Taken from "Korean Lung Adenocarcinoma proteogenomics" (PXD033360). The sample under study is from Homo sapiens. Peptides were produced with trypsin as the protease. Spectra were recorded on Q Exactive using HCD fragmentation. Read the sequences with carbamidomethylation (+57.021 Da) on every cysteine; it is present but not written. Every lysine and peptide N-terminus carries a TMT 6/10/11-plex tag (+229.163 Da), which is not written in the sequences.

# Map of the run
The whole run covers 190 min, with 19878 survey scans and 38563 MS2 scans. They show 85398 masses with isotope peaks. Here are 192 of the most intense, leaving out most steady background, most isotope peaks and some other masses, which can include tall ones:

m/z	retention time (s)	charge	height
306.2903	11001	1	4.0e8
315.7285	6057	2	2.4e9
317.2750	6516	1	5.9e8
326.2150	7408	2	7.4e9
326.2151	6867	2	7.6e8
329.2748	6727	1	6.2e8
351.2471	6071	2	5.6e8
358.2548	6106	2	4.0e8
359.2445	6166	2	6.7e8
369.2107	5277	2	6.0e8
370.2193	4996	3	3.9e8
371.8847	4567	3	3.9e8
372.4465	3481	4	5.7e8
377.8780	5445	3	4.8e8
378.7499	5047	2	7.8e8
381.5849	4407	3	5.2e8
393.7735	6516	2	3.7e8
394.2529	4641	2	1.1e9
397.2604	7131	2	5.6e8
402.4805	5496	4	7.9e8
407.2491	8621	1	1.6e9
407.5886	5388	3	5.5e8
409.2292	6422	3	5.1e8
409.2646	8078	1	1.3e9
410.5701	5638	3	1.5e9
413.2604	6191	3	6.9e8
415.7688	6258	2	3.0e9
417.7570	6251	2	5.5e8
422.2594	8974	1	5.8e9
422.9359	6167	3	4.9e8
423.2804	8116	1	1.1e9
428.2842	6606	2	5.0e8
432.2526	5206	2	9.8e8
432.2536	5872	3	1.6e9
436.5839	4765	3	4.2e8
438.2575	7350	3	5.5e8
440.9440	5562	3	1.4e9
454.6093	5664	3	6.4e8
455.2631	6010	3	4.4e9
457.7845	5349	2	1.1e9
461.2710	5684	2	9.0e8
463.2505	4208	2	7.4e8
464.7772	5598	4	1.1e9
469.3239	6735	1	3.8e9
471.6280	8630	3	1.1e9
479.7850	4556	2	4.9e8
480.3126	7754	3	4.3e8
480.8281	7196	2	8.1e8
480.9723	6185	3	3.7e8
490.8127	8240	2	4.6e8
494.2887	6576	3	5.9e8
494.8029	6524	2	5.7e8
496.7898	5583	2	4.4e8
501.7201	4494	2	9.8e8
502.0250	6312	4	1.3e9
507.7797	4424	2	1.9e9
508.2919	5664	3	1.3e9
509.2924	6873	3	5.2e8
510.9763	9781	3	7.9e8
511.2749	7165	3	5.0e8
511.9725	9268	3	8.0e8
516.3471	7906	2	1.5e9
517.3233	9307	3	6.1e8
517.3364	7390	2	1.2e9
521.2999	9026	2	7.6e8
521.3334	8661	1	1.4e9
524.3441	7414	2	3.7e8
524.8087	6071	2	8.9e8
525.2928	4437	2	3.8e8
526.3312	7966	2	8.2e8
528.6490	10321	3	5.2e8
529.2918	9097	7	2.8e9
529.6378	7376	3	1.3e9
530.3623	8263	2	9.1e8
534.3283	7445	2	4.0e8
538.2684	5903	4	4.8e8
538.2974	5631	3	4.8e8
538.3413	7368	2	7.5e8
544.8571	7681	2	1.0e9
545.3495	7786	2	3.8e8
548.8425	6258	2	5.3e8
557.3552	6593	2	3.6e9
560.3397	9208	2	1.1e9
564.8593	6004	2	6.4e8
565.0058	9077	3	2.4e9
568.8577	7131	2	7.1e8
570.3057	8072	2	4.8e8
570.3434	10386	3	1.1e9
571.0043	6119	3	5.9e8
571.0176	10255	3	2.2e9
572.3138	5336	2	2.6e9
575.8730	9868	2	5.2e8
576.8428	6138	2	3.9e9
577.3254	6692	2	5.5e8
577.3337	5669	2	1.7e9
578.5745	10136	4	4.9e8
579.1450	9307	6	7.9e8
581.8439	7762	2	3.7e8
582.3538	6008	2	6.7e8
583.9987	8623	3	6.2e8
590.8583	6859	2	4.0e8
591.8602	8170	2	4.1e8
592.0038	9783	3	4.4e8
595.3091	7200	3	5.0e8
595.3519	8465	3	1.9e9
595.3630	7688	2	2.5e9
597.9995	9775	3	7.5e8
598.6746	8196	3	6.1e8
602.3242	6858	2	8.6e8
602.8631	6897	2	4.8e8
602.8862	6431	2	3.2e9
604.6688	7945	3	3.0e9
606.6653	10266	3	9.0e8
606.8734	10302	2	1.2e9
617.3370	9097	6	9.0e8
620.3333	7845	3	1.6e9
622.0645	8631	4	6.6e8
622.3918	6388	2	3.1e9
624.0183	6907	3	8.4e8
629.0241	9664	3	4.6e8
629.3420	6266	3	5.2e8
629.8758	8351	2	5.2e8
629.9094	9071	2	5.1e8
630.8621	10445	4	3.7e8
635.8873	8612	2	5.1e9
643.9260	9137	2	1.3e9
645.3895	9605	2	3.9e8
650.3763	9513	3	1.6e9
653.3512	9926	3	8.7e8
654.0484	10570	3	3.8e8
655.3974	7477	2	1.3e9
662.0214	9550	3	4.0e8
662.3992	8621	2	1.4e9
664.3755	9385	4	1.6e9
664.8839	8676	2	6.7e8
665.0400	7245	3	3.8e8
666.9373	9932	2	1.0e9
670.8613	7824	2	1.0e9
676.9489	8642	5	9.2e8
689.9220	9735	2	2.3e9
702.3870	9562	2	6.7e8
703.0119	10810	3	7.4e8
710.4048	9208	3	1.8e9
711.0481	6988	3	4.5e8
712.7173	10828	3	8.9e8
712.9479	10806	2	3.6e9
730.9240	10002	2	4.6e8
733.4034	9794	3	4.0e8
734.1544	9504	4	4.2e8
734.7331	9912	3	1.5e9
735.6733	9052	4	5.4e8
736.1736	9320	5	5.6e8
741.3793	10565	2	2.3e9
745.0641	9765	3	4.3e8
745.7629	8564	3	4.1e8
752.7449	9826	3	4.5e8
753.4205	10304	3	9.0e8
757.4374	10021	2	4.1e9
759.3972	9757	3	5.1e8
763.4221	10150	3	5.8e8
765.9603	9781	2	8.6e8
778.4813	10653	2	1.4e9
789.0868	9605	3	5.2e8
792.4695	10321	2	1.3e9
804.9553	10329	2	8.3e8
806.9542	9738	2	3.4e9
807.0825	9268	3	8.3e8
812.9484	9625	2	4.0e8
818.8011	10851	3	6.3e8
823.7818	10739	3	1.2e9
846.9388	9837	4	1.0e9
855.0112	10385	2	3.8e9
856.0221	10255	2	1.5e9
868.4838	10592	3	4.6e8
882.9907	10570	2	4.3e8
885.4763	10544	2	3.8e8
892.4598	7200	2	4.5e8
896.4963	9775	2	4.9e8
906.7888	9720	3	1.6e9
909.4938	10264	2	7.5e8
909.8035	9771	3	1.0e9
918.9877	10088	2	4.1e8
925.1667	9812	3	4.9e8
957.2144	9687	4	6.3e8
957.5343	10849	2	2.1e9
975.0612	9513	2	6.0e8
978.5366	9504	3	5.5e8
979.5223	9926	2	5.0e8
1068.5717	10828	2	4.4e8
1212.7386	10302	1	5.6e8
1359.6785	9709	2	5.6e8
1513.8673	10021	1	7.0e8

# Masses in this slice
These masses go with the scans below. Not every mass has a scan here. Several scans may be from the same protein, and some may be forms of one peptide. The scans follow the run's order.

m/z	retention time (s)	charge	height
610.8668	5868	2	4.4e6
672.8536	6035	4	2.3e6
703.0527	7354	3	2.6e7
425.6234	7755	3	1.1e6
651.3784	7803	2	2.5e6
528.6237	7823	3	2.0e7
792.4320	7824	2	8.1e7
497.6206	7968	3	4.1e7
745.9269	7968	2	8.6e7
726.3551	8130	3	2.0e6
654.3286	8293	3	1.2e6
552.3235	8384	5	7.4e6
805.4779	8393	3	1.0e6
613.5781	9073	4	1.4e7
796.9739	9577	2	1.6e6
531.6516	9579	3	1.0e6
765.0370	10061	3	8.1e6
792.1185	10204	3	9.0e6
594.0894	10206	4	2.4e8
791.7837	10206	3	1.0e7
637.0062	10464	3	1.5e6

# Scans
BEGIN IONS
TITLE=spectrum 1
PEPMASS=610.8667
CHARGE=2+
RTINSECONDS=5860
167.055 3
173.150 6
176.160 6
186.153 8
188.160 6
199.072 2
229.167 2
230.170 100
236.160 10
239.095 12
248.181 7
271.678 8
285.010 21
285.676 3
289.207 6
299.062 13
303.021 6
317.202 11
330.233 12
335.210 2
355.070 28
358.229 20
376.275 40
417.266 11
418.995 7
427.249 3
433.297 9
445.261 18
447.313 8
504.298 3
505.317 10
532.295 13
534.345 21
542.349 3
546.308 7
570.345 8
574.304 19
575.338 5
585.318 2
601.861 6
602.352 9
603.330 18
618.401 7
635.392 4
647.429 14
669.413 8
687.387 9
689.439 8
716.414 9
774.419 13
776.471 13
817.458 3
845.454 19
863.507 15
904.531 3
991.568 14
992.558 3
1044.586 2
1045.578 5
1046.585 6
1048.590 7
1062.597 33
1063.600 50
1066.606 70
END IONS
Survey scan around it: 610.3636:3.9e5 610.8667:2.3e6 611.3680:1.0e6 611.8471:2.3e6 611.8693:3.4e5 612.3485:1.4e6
Fragment matches:
376.28 → y1 +K
447.31 → y2 +A
534.35 → y3 +S
647.43 → y4 +L
776.47 → y5 +E
863.51 → y6 +S
358.23 → b1 +Q
445.26 → b2 +S
574.30 → b3 +E
687.39 → b4 +L
774.42 → b5 +S
845.45 → b6 +A
427.25 → b2-H2O
330.23 → a1
417.27 → a2
546.31 → a3
817.46 → a6
601.86 → precursor-H2O++
602.35 → precursor-NH3++
230.17 → tag ion
Possible peptides:
* QSELSAK, 99%

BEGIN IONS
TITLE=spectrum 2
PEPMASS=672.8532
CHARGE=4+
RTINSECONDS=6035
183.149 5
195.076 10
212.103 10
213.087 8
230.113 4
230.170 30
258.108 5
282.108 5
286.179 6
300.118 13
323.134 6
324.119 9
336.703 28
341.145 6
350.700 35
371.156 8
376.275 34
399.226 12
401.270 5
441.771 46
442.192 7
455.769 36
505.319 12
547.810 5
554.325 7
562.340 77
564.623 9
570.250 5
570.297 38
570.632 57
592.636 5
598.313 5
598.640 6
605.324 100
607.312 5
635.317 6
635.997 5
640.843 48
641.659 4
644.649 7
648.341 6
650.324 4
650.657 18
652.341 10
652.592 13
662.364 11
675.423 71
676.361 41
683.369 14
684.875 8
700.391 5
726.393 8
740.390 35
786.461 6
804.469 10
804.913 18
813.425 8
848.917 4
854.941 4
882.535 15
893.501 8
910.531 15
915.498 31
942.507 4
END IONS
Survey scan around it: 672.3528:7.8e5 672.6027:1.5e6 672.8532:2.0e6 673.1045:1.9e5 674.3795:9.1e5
Fragment matches:
376.28 → y1 +K
505.32 → y2 +E
562.34 → y3 +G
675.42 → y4 +L
804.47 → y5 +E
286.18 → b3++ +GRQ
700.39 → b4 +E
350.70 → b4++
399.23 → b5++ +P
910.53 → b6 +I
455.77 → b6++
547.81 → b8++ +PS
605.32 → b9++ +D
640.84 → b10++ +A
676.36 → b11++ +A
740.39 → b12++ +Q
804.91 → b13++ +E
786.46 → y5-H2O
915.50 → y6-NH3
554.33 → b3-NH3
683.37 → b4-NH3
893.50 → b6-NH3
882.54 → a6
230.11 → int QE-CO
258.11 → int QE
282.11 → int PSD-H2O
300.12 → int PSD
371.16 → int PSDA
442.19 → int PSDAA
570.25 → int PSDAAQ
230.17 → tag ion
Possible peptides:
* GRQEPIPSDAAQEM[+15.9949]QELGEK selected as M+1, 90%

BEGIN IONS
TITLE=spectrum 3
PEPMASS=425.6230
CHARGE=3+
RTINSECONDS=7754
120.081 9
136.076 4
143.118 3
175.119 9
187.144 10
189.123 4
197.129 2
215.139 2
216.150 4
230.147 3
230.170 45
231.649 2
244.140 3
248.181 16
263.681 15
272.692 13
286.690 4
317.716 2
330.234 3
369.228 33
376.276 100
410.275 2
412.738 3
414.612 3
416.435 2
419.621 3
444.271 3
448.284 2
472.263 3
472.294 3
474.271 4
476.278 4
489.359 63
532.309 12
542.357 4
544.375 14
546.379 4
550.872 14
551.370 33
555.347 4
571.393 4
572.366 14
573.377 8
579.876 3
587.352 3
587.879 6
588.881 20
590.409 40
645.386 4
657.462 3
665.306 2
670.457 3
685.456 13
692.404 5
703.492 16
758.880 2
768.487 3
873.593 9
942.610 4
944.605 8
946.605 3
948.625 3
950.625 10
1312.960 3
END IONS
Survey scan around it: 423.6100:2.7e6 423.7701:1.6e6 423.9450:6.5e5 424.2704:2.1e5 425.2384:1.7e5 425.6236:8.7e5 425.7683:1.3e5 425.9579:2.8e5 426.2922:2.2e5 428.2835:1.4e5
Fragment matches: nothing assigned
Possible peptides: no confident match

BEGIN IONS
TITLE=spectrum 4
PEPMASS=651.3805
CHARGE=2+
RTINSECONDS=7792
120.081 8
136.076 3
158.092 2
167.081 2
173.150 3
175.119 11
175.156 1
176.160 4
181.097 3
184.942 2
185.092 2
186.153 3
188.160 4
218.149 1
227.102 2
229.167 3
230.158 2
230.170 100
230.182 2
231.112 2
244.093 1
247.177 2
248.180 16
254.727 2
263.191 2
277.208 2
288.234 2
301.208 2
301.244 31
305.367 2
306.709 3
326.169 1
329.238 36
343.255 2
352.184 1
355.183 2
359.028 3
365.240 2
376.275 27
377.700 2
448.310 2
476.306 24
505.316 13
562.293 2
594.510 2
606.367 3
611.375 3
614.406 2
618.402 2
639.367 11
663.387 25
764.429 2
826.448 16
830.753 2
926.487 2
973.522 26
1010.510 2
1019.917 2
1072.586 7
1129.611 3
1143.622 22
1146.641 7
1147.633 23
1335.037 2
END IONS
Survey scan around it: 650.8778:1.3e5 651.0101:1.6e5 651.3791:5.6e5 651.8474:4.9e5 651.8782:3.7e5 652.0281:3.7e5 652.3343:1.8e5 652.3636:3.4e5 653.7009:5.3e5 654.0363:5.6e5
Fragment matches:
376.28 → y1 +K
505.32 → y2 +E
606.37 → y3 +T
663.39 → y4 +G
826.45 → y5 +Y
973.52 → y6 +F
329.24 → b1 +V
476.31 → b2 +F
639.37 → b3 +Y
926.49 → b6 +GTE
301.24 → a1
448.31 → a2
611.38 → a3
120.08 → Imm-F
136.08 → Imm-Y
230.17 → tag ion
Possible peptides:
* VFYGTEK, 99%

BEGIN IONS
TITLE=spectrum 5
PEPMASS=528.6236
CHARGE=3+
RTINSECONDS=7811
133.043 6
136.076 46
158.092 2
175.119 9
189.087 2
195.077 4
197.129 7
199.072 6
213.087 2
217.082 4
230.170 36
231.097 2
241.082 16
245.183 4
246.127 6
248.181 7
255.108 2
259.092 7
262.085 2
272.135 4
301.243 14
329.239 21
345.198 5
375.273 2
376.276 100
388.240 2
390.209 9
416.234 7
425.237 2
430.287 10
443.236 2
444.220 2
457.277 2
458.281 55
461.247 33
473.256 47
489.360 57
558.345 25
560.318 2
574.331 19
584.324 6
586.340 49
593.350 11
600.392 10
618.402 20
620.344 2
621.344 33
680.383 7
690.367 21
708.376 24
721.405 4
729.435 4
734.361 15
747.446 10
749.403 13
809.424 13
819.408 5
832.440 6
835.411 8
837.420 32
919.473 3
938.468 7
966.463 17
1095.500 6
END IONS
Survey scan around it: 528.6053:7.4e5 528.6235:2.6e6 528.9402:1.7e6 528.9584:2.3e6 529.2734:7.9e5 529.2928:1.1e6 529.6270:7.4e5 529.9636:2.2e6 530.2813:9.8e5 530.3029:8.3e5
Fragment matches:
376.28 → y1 +K
489.36 → y2 +L
245.18 → y2++
618.40 → y3 +E
747.45 → y4 +E
329.24 → b1 +V
458.28 → b2 +E
621.34 → b3 +Y
708.38 → b4 +S
837.42 → b5 +E
966.46 → b6 +E
1095.50 → b7 +E
600.39 → y3-H2O
729.44 → y4-H2O
473.26 → y6-H2O++
690.37 → b4-H2O
819.41 → b5-H2O
301.24 → a1
430.29 → a2
593.35 → a3
680.38 → a4
809.42 → a5
938.47 → a6
189.09 → int SE-CO
199.07 → int SE-H2O
217.08 → int SE
231.10 → int EE-CO
241.08 → int EE-H2O
259.09 → int EE
136.08 → Imm-Y
230.17 → tag ion
Possible peptides:
* VEYSEEELK, 99%

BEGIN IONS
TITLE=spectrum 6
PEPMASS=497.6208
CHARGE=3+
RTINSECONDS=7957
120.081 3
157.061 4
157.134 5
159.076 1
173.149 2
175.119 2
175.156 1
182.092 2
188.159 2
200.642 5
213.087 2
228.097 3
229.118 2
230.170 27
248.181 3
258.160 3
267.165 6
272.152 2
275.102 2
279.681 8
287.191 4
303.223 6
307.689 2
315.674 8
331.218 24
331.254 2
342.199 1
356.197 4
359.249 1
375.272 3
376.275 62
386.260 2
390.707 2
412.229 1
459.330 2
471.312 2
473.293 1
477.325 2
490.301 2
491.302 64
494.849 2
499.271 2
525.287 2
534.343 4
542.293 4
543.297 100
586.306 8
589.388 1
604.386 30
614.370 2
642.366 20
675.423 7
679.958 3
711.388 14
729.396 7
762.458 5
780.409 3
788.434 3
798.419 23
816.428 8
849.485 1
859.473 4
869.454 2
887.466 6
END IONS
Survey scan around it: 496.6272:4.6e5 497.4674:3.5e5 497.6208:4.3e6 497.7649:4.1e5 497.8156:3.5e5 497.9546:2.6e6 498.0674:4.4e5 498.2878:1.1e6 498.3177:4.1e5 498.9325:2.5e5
Fragment matches:
376.28 → y1 +K
491.30 → y2 +D
604.39 → y3 +L
675.42 → y4 +A
762.46 → y5 +S
849.49 → y6 +S
331.22 → b1 +T
543.30 → b3 +PD
642.37 → b4 +V
729.40 → b5 +S
816.43 → b6 +S
887.47 → b7 +A
359.25 → y1-NH3
473.29 → y2-H2O
525.29 → b3-H2O
711.39 → b5-H2O
798.42 → b6-H2O
869.45 → b7-H2O
303.22 → a1
614.37 → a4
788.43 → a6
859.47 → a7
159.08 → int SA
213.09 → int PD
229.12 → int LD
230.17 → tag ion
Possible peptides:
* TPDVSSALDK, 99%

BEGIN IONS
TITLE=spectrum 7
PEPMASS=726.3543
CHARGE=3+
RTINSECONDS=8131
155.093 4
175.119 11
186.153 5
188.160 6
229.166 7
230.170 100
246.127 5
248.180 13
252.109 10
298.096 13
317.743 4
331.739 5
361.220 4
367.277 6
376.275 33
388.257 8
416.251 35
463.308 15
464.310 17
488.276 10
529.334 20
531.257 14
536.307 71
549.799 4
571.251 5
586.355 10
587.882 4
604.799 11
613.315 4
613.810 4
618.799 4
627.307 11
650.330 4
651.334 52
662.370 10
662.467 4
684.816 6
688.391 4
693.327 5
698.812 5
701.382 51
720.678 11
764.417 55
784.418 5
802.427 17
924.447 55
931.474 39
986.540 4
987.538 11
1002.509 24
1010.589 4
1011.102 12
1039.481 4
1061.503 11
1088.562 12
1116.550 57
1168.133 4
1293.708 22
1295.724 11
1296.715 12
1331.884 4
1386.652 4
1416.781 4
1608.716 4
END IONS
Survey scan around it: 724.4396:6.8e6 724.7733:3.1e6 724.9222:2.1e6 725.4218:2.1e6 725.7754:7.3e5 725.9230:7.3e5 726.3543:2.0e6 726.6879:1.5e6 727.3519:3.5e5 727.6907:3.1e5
Fragment matches:
376.28 → y1 +K
536.31 → y2 +C
651.33 → y3 +D
764.42 → y4 +L
924.45 → y5 +C
1061.50 → y6 +H
531.26 → y6++
416.25 → b1 +W
529.33 → b2 +L
586.36 → b3 +G
701.38 → b4 +D
802.43 → b5 +T
931.47 → b6 +E
1002.51 → b7 +A
1116.55 → b8 +N
627.31 → b9++ +H
784.42 → b5-H2O
618.80 → b9-NH3++
698.81 → b10-NH3++
388.26 → a1
1088.56 → a8
720.68 → precursor-NH3+++
252.11 → int NH
298.10 → int HC
230.17 → tag ion
Possible peptides:
* WLGDTEANHCLDCK, 99%

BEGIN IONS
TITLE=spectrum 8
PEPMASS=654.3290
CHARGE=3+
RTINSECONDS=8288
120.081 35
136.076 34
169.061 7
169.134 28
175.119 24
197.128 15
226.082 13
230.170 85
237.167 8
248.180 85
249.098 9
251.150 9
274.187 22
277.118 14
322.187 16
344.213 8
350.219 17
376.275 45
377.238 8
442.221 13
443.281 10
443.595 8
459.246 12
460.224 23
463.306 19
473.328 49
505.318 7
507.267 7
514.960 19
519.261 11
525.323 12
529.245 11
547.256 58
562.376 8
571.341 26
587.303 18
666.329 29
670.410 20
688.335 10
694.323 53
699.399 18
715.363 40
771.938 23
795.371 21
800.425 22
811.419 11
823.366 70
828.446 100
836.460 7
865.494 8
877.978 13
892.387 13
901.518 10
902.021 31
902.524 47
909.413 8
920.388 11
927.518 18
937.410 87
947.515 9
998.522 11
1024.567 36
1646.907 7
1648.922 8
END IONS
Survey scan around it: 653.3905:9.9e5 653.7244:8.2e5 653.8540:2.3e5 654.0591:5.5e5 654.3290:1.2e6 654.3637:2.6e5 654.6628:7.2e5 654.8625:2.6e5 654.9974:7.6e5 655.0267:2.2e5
Fragment matches:
175.12 → y1 +R
322.19 → y2 +F
459.25 → y3 +H
587.30 → y4 +Q
715.36 → y5 +Q
828.45 → y6 +L
927.52 → y7 +V
1024.57 → y8 +P
460.22 → b2 +S[+27.9949]D
547.26 → b3 +S
694.32 → b4 +F
823.37 → b5 +E
937.41 → b6 +N
811.42 → y6-NH3
529.25 → b3-H2O
920.39 → b6-NH3
519.26 → a3
666.33 → a4
795.37 → a5
909.41 → a6
169.13 → int PV-CO
197.13 → int PV
277.12 → int FE
507.27 → int LQQH
120.08 → Imm-F
230.17 → tag ion
Possible peptides:
* S[+27.9949]DSFENPVLQQHFR, 85%

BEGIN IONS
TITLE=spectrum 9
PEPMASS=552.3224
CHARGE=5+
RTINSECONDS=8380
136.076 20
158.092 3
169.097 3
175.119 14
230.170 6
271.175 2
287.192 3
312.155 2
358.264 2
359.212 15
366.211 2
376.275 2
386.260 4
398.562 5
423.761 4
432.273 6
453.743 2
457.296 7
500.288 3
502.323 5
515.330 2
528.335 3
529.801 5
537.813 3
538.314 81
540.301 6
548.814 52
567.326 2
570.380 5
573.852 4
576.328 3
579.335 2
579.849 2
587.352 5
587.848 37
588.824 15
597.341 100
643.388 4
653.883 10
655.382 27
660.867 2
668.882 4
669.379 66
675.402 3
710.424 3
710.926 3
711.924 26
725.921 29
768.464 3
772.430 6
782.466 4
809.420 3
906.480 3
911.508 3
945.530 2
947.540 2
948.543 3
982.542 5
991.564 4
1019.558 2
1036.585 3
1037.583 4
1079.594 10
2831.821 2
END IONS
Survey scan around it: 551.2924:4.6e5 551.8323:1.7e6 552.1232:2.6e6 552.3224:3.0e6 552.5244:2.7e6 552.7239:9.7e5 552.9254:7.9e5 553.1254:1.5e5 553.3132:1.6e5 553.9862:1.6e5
Fragment matches:
175.12 → y1 +R
515.33 → y4 +LNL
643.39 → y5 +Q
772.43 → y6 +E
500.29 → y8++ +AR
548.81 → y9++ +P
366.21 → y9+++
597.34 → y10++ +P
398.56 → y10+++
653.88 → y11++ +L
710.42 → y12++ +L
287.19 → b1 +G
386.26 → b2 +V
457.30 → b3 +A
570.38 → b4 +L
432.27 → b6++ +HR
538.31 → b8++ +PD
359.21 → b8+++
587.85 → b9++ +V
669.38 → b10++ +Y
725.92 → b11++ +L
782.47 → b12++ +L
158.09 → y1-NH3
271.18 → y2-NH3
911.51 → y7-NH3
982.54 → y8-NH3
1079.59 → y9-NH3
540.30 → y9-NH3++
588.82 → y10-NH3++
423.76 → b6-NH3++
529.80 → b8-NH3++
579.34 → b9-NH3++
660.87 → b10-NH3++
358.26 → a2
169.10 → int PA
312.16 → int PDV
136.08 → Imm-Y
230.17 → tag ion
710.93 → y12++ iso1
Possible peptides:
* GVALHRPDVYLLPPAREQLNLR selected as M+1, 99%

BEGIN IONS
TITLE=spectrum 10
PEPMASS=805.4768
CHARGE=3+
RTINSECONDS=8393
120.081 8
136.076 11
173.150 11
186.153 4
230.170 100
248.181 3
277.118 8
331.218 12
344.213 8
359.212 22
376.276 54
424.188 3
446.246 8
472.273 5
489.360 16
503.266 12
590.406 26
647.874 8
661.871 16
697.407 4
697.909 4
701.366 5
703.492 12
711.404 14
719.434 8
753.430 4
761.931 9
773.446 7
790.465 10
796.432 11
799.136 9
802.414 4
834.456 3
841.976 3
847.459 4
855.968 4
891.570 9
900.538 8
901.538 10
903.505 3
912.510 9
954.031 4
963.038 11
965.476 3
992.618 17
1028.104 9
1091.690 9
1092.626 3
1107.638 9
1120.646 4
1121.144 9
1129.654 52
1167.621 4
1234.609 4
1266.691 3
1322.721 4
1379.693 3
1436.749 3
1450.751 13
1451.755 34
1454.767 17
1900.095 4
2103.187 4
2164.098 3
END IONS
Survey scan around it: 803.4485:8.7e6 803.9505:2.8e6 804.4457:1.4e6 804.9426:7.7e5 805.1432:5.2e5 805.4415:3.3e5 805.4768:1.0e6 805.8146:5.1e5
Fragment matches:
376.28 → y1 +K
489.36 → y2 +I
590.41 → y3 +T
703.49 → y4 +L
891.57 → y6 +ST
992.62 → y7 +T
1091.69 → y8 +V
1028.10 → y15++
359.21 → b1 +E
446.25 → b2 +S
503.27 → b3 +G
701.37 → b5 +PT
802.41 → b6 +T
965.48 → b7 +Y
661.87 → b8++ +K
711.40 → b9++ +V
761.93 → b10++ +T
855.97 → b12++ +ST
912.51 → b13++ +L
963.04 → b14++ +T
796.43 → b11-H2O++
847.46 → b12-NH3++
903.51 → b13-H2O++
954.03 → b14-H2O++
331.22 → a1
799.14 → precursor-H2O+++
136.08 → Imm-Y
230.17 → tag ion
Possible peptides:
* ESGPTTYKVTSTLTIK selected as M+1, 99%

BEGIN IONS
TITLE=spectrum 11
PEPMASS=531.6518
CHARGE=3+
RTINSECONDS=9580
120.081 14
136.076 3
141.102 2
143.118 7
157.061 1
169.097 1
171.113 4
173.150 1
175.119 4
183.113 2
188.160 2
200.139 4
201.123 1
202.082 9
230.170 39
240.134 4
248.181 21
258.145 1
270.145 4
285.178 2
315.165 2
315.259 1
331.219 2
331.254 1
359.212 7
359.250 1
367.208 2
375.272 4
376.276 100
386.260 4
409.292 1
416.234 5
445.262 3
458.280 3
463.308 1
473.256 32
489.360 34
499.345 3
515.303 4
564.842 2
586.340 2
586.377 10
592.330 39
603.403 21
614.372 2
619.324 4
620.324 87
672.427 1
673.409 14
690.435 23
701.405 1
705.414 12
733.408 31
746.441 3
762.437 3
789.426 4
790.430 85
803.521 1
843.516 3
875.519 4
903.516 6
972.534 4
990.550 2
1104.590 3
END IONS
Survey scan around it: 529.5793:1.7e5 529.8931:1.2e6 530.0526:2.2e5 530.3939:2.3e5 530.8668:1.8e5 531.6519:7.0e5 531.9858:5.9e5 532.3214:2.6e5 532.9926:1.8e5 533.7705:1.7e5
Fragment matches:
376.28 → y1 +K
489.36 → y2 +I
603.40 → y3 +N
690.44 → y4 +S
803.52 → y5 +L
359.21 → b1 +Q[+0.9840]
416.23 → b2 +G
473.26 → b3 +G
620.32 → b4 +F
733.41 → b5 +L
790.43 → b6 +G
903.52 → b7 +L
990.55 → b8 +S
1104.59 → b9 +N
359.25 → y1-NH3
586.38 → y3-NH3
672.43 → y4-H2O
673.41 → y4-NH3
843.52 → y6-NH3
972.53 → b8-H2O
331.22 → a1
445.26 → a3
592.33 → a4
705.41 → a5
762.44 → a6
875.52 → a7
143.12 → int LG-CO
171.11 → int LG
183.11 → int LS-H2O
201.12 → int LS
202.08 → int SN
240.13 → int GLS-H2O
258.15 → int GLS
315.17 → int LSN
120.08 → Imm-F
230.17 → tag ion
Possible peptides:
* Q[+0.9840]GGFLGLSNIK, 99%

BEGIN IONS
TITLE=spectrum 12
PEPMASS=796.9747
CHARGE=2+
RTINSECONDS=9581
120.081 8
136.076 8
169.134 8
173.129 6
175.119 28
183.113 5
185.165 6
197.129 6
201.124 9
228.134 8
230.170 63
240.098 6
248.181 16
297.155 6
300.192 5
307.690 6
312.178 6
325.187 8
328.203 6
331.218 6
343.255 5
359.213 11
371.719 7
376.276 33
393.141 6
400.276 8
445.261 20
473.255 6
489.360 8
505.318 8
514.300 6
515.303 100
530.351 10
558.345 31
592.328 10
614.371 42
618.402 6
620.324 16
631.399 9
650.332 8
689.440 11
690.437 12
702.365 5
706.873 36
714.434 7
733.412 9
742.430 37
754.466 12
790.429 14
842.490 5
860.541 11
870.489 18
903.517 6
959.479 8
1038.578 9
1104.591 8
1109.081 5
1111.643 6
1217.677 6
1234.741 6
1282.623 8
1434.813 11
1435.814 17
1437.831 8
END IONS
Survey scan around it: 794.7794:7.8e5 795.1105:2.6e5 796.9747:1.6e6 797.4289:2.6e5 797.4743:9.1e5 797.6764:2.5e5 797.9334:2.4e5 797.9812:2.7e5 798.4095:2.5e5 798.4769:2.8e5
The same neutral mass as scan 11, in a different charge state and at about the same time. Shared peaks include scan 11's b4, b5, b6, b7, b9, y1, y2 and y4.
Fragment matches:
376.28 → y1 +K
489.36 → y2 +I
690.44 → y4 +SN
860.54 → y6 +GL
1234.74 → y10
359.21 → b1 +Q[+0.9840]
473.26 → b3 +GG
620.32 → b4 +F
733.41 → b5 +L
790.43 → b6 +G
903.52 → b7 +L
1104.59 → b9 +SN
1217.68 → b10 +I
331.22 → a1
445.26 → a3
592.33 → a4
120.08 → Imm-F
230.17 → tag ion
Possible peptides:
* Q[+0.9840]GGFLGLSNIK, 99%

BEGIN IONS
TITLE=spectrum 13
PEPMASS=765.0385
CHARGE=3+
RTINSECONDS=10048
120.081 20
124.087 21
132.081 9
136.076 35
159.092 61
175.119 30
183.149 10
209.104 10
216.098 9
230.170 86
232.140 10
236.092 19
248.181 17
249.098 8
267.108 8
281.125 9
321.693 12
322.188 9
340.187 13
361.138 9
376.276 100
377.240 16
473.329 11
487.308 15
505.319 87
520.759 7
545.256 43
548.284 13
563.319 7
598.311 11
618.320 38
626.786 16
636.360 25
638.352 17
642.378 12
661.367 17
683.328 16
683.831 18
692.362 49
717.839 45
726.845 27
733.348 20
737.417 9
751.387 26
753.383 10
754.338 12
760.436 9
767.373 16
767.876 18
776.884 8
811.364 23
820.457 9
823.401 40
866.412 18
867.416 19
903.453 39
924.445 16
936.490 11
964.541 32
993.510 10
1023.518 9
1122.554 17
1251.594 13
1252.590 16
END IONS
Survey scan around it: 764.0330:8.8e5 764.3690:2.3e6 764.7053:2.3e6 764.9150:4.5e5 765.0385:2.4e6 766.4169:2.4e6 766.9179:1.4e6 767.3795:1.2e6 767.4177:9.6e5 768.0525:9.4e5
Fragment matches:
175.12 → y1 +R
618.32 → y6
733.35 → y7 +D
903.45 → y9 +GI
520.76 → y10++ +H
377.24 → b1 +F
563.32 → b2 +W
692.36 → b3 +E
823.40 → b4 +M
936.49 → b5 +I
993.51 → b6 +G
1122.55 → b7 +E
1251.59 → b8 +E
216.10 → int AGS
120.08 → Imm-F
159.09 → Imm-W
230.17 → tag ion
1252.59 → b8 iso1
Possible peptides:
* FWEMIGEEHGIDLAGSDR selected as M+2, 99%

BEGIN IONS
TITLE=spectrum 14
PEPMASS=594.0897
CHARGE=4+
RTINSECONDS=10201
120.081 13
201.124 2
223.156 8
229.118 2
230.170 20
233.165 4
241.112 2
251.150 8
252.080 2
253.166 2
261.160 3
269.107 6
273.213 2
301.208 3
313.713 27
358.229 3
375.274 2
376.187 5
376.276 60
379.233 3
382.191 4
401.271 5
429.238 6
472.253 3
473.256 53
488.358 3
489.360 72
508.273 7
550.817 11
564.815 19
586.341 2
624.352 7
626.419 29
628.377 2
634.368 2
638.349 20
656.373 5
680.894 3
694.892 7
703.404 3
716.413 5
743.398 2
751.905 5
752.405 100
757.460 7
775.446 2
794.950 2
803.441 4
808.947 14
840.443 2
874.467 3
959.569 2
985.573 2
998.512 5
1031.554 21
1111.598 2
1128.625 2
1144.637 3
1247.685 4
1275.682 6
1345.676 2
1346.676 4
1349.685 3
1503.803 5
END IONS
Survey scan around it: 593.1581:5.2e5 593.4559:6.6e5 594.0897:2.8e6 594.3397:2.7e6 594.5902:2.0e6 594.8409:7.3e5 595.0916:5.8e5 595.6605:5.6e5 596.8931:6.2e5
Fragment matches:
376.28 → y1 +K
489.36 → y2 +L
626.42 → y3 +H
313.71 → y3++
757.46 → y4 +M
379.23 → y4++
985.57 → y6 +DL
634.37 → y14+++
301.21 → b1 +A
358.23 → b2 +G
473.26 → b3 +D
586.34 → b4 +L
429.24 → b6++ +RD
508.27 → b8++ +TG
1128.63 → b9 +I
564.82 → b9++
1275.68 → b10 +F
638.35 → b10++
694.89 → b11++ +L
1503.80 → b12 +D
752.41 → b12++
808.95 → b13++ +L
874.47 → b14++ +M
840.44 → b6-NH3
998.51 → b8-NH3
1111.60 → b9-NH3
743.40 → b12-H2O++
273.21 → a1
201.12 → int DL-CO
223.16 → int HL-CO
229.12 → int DL
233.17 → int IF-CO
241.11 → int MH-CO
251.15 → int HL
261.16 → int IF
269.11 → int MH
376.19 → int FLD
382.19 → int LMH
120.08 → Imm-F
230.17 → tag ion
Possible peptides:
* AGDLRDTGIFLDLMHLK, 99%

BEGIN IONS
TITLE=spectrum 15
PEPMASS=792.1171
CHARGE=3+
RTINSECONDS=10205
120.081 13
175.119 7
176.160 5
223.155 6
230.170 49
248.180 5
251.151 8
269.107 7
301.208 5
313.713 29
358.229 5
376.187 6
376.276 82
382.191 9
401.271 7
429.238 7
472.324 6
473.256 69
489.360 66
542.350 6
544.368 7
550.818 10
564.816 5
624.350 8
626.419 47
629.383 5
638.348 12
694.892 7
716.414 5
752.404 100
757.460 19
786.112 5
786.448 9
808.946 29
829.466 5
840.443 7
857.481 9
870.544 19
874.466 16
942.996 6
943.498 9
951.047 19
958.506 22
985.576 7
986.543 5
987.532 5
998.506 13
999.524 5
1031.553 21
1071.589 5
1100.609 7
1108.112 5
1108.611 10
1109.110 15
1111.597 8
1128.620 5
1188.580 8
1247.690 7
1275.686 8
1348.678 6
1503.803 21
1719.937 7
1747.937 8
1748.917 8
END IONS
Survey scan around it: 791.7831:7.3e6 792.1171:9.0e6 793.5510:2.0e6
Fragment matches:
376.28 → y1 +K
489.36 → y2 +L
626.42 → y3 +H
313.71 → y3++
757.46 → y4 +M
870.54 → y5 +L
985.58 → y6 +D
951.05 → y14++
301.21 → b1 +A
358.23 → b2 +G
473.26 → b3 +D
429.24 → b6++ +LRD
1128.62 → b9 +TGI
564.82 → b9++
1275.69 → b10 +F
638.35 → b10++
694.89 → b11++ +L
1503.80 → b12 +D
752.40 → b12++
808.95 → b13++ +L
1747.94 → b14 +M
874.47 → b14++
943.00 → b15++ +H
840.44 → b6-NH3
998.51 → b8-NH3
1111.60 → b9-NH3
1247.69 → a10
1719.94 → a14
786.11 → precursor-NH3+++
223.16 → int HL-CO
251.15 → int HL
269.11 → int MH
376.19 → int FLD
382.19 → int LMH
120.08 → Imm-F
230.17 → tag ion
786.45 → precursor-NH3+++ iso1
943.50 → b15++ iso1
Possible peptides:
* AGDLRDTGIFLDLMHLK selected as M+1, 99%

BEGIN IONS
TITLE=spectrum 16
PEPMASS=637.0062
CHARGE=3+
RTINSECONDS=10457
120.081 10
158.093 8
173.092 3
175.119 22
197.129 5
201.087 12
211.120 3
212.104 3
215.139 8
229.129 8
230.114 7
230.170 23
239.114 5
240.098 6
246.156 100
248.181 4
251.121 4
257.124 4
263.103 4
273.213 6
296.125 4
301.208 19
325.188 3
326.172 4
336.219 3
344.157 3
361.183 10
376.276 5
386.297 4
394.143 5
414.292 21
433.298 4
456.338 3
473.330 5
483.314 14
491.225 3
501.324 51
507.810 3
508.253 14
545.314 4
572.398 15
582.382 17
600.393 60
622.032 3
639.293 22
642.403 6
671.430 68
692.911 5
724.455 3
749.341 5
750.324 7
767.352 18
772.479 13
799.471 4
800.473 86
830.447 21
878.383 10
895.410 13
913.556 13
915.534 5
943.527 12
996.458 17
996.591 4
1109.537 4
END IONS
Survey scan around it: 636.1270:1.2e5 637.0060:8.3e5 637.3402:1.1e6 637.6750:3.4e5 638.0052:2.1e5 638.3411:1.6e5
Fragment matches:
175.12 → y1 +R
246.16 → y2 +A
361.18 → y3 +D
508.25 → y4 +F
639.29 → y5 +M
767.35 → y6 +Q
895.41 → y7 +Q
996.46 → y8 +T
1109.54 → y9 +L
301.21 → b1 +A
414.29 → b2 +L
501.32 → b3 +S
600.39 → b4 +V
671.43 → b5 +A
800.47 → b6 +E
913.56 → b7 +L
158.09 → y1-NH3
229.13 → y2-NH3
344.16 → y3-NH3
491.23 → y4-NH3
749.34 → y6-H2O
750.32 → y6-NH3
878.38 → y7-NH3
483.31 → b3-H2O
582.38 → b4-H2O
996.59 → b8-H2O
273.21 → a1
386.30 → a2
473.33 → a3
572.40 → a4
772.48 → a6
173.09 → int AE-CO
197.13 → int LT-H2O
201.09 → int AE
212.10 → int TQ-H2O
215.14 → int LT
230.11 → int TQ
257.12 → int QQ
263.10 → int FD
394.14 → int MFD
120.08 → Imm-F
230.17 → tag ion
Possible peptides:
* ALSVAELTQQMFDAR, 99%

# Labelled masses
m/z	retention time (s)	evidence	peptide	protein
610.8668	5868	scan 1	QSELSAK	APOC1
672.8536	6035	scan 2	GRQEPIPSDAAQEM[+15.9949]QELGEK selected as M+1	FYCO1
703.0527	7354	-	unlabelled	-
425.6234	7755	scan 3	unlabelled	-
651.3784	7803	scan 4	VFYGTEK	XRCC6
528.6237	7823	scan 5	VEYSEEELK	XRCC6
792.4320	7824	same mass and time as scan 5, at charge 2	VEYSEEELK	XRCC6
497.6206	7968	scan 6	TPDVSSALDK	APOC1
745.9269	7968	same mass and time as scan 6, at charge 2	TPDVSSALDK	APOC1
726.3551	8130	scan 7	WLGDTEANHCLDCK	FYCO1
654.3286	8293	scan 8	S[+27.9949]DSFENPVLQQHFR	XRCC6
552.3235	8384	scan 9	GVALHRPDVYLLPPAREQLNLR selected as M+1	IGHM (or a close relative)
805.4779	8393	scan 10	ESGPTTYKVTSTLTIK selected as M+1	IGHM (or a close relative)
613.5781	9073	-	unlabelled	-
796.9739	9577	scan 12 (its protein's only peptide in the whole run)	Q[+0.9840]GGFLGLSNIK	MUC1 (rests on one peptide)
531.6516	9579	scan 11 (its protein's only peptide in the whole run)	Q[+0.9840]GGFLGLSNIK	MUC1 (rests on one peptide)
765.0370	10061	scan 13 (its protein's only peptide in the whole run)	FWEMIGEEHGIDLAGSDR selected as M+2	TUBB1 (rests on one peptide)
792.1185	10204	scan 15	AGDLRDTGIFLDLMHLK selected as M+1	XRCC6
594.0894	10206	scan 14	AGDLRDTGIFLDLMHLK	XRCC6
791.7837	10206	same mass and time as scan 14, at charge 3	AGDLRDTGIFLDLMHLK	XRCC6
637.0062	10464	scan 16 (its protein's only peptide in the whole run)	ALSVAELTQQMFDAR	TUBB1 (rests on one peptide)

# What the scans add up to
- Scans 1 and 6: 2 peptides of Apolipoprotein C-I (APOC1, P02654). These scans cover residues 27-36 and 57-63 of its 83 residues.
- Scans 2 and 7: 2 peptides of FYVE and coiled-coil domain-containing protein 1 (FYCO1, Q9BQS8). These scans cover residues 387-406 and 1170-1183 of its 1478 residues.
- Scans 4, 5, 8, 14 and 15: 4 peptides of X-ray repair cross-complementing protein 6 (XRCC6, P12956). These scans cover residues 86-92, 190-206, 475-488 and 557-565 of its 609 residues.
- Scans 9 and 10: 2 peptides of Immunoglobulin heavy constant mu (IGHM, P01871). These scans cover residues 170-185 and 323-344 of its 474 residues. Each could also come from a close relative.
- Scans 13 and 16: 2 peptides of Tubulin beta-1 chain (TUBB1, Q9H4B7). These scans cover residues 20-37 and 283-297 of its 451 residues.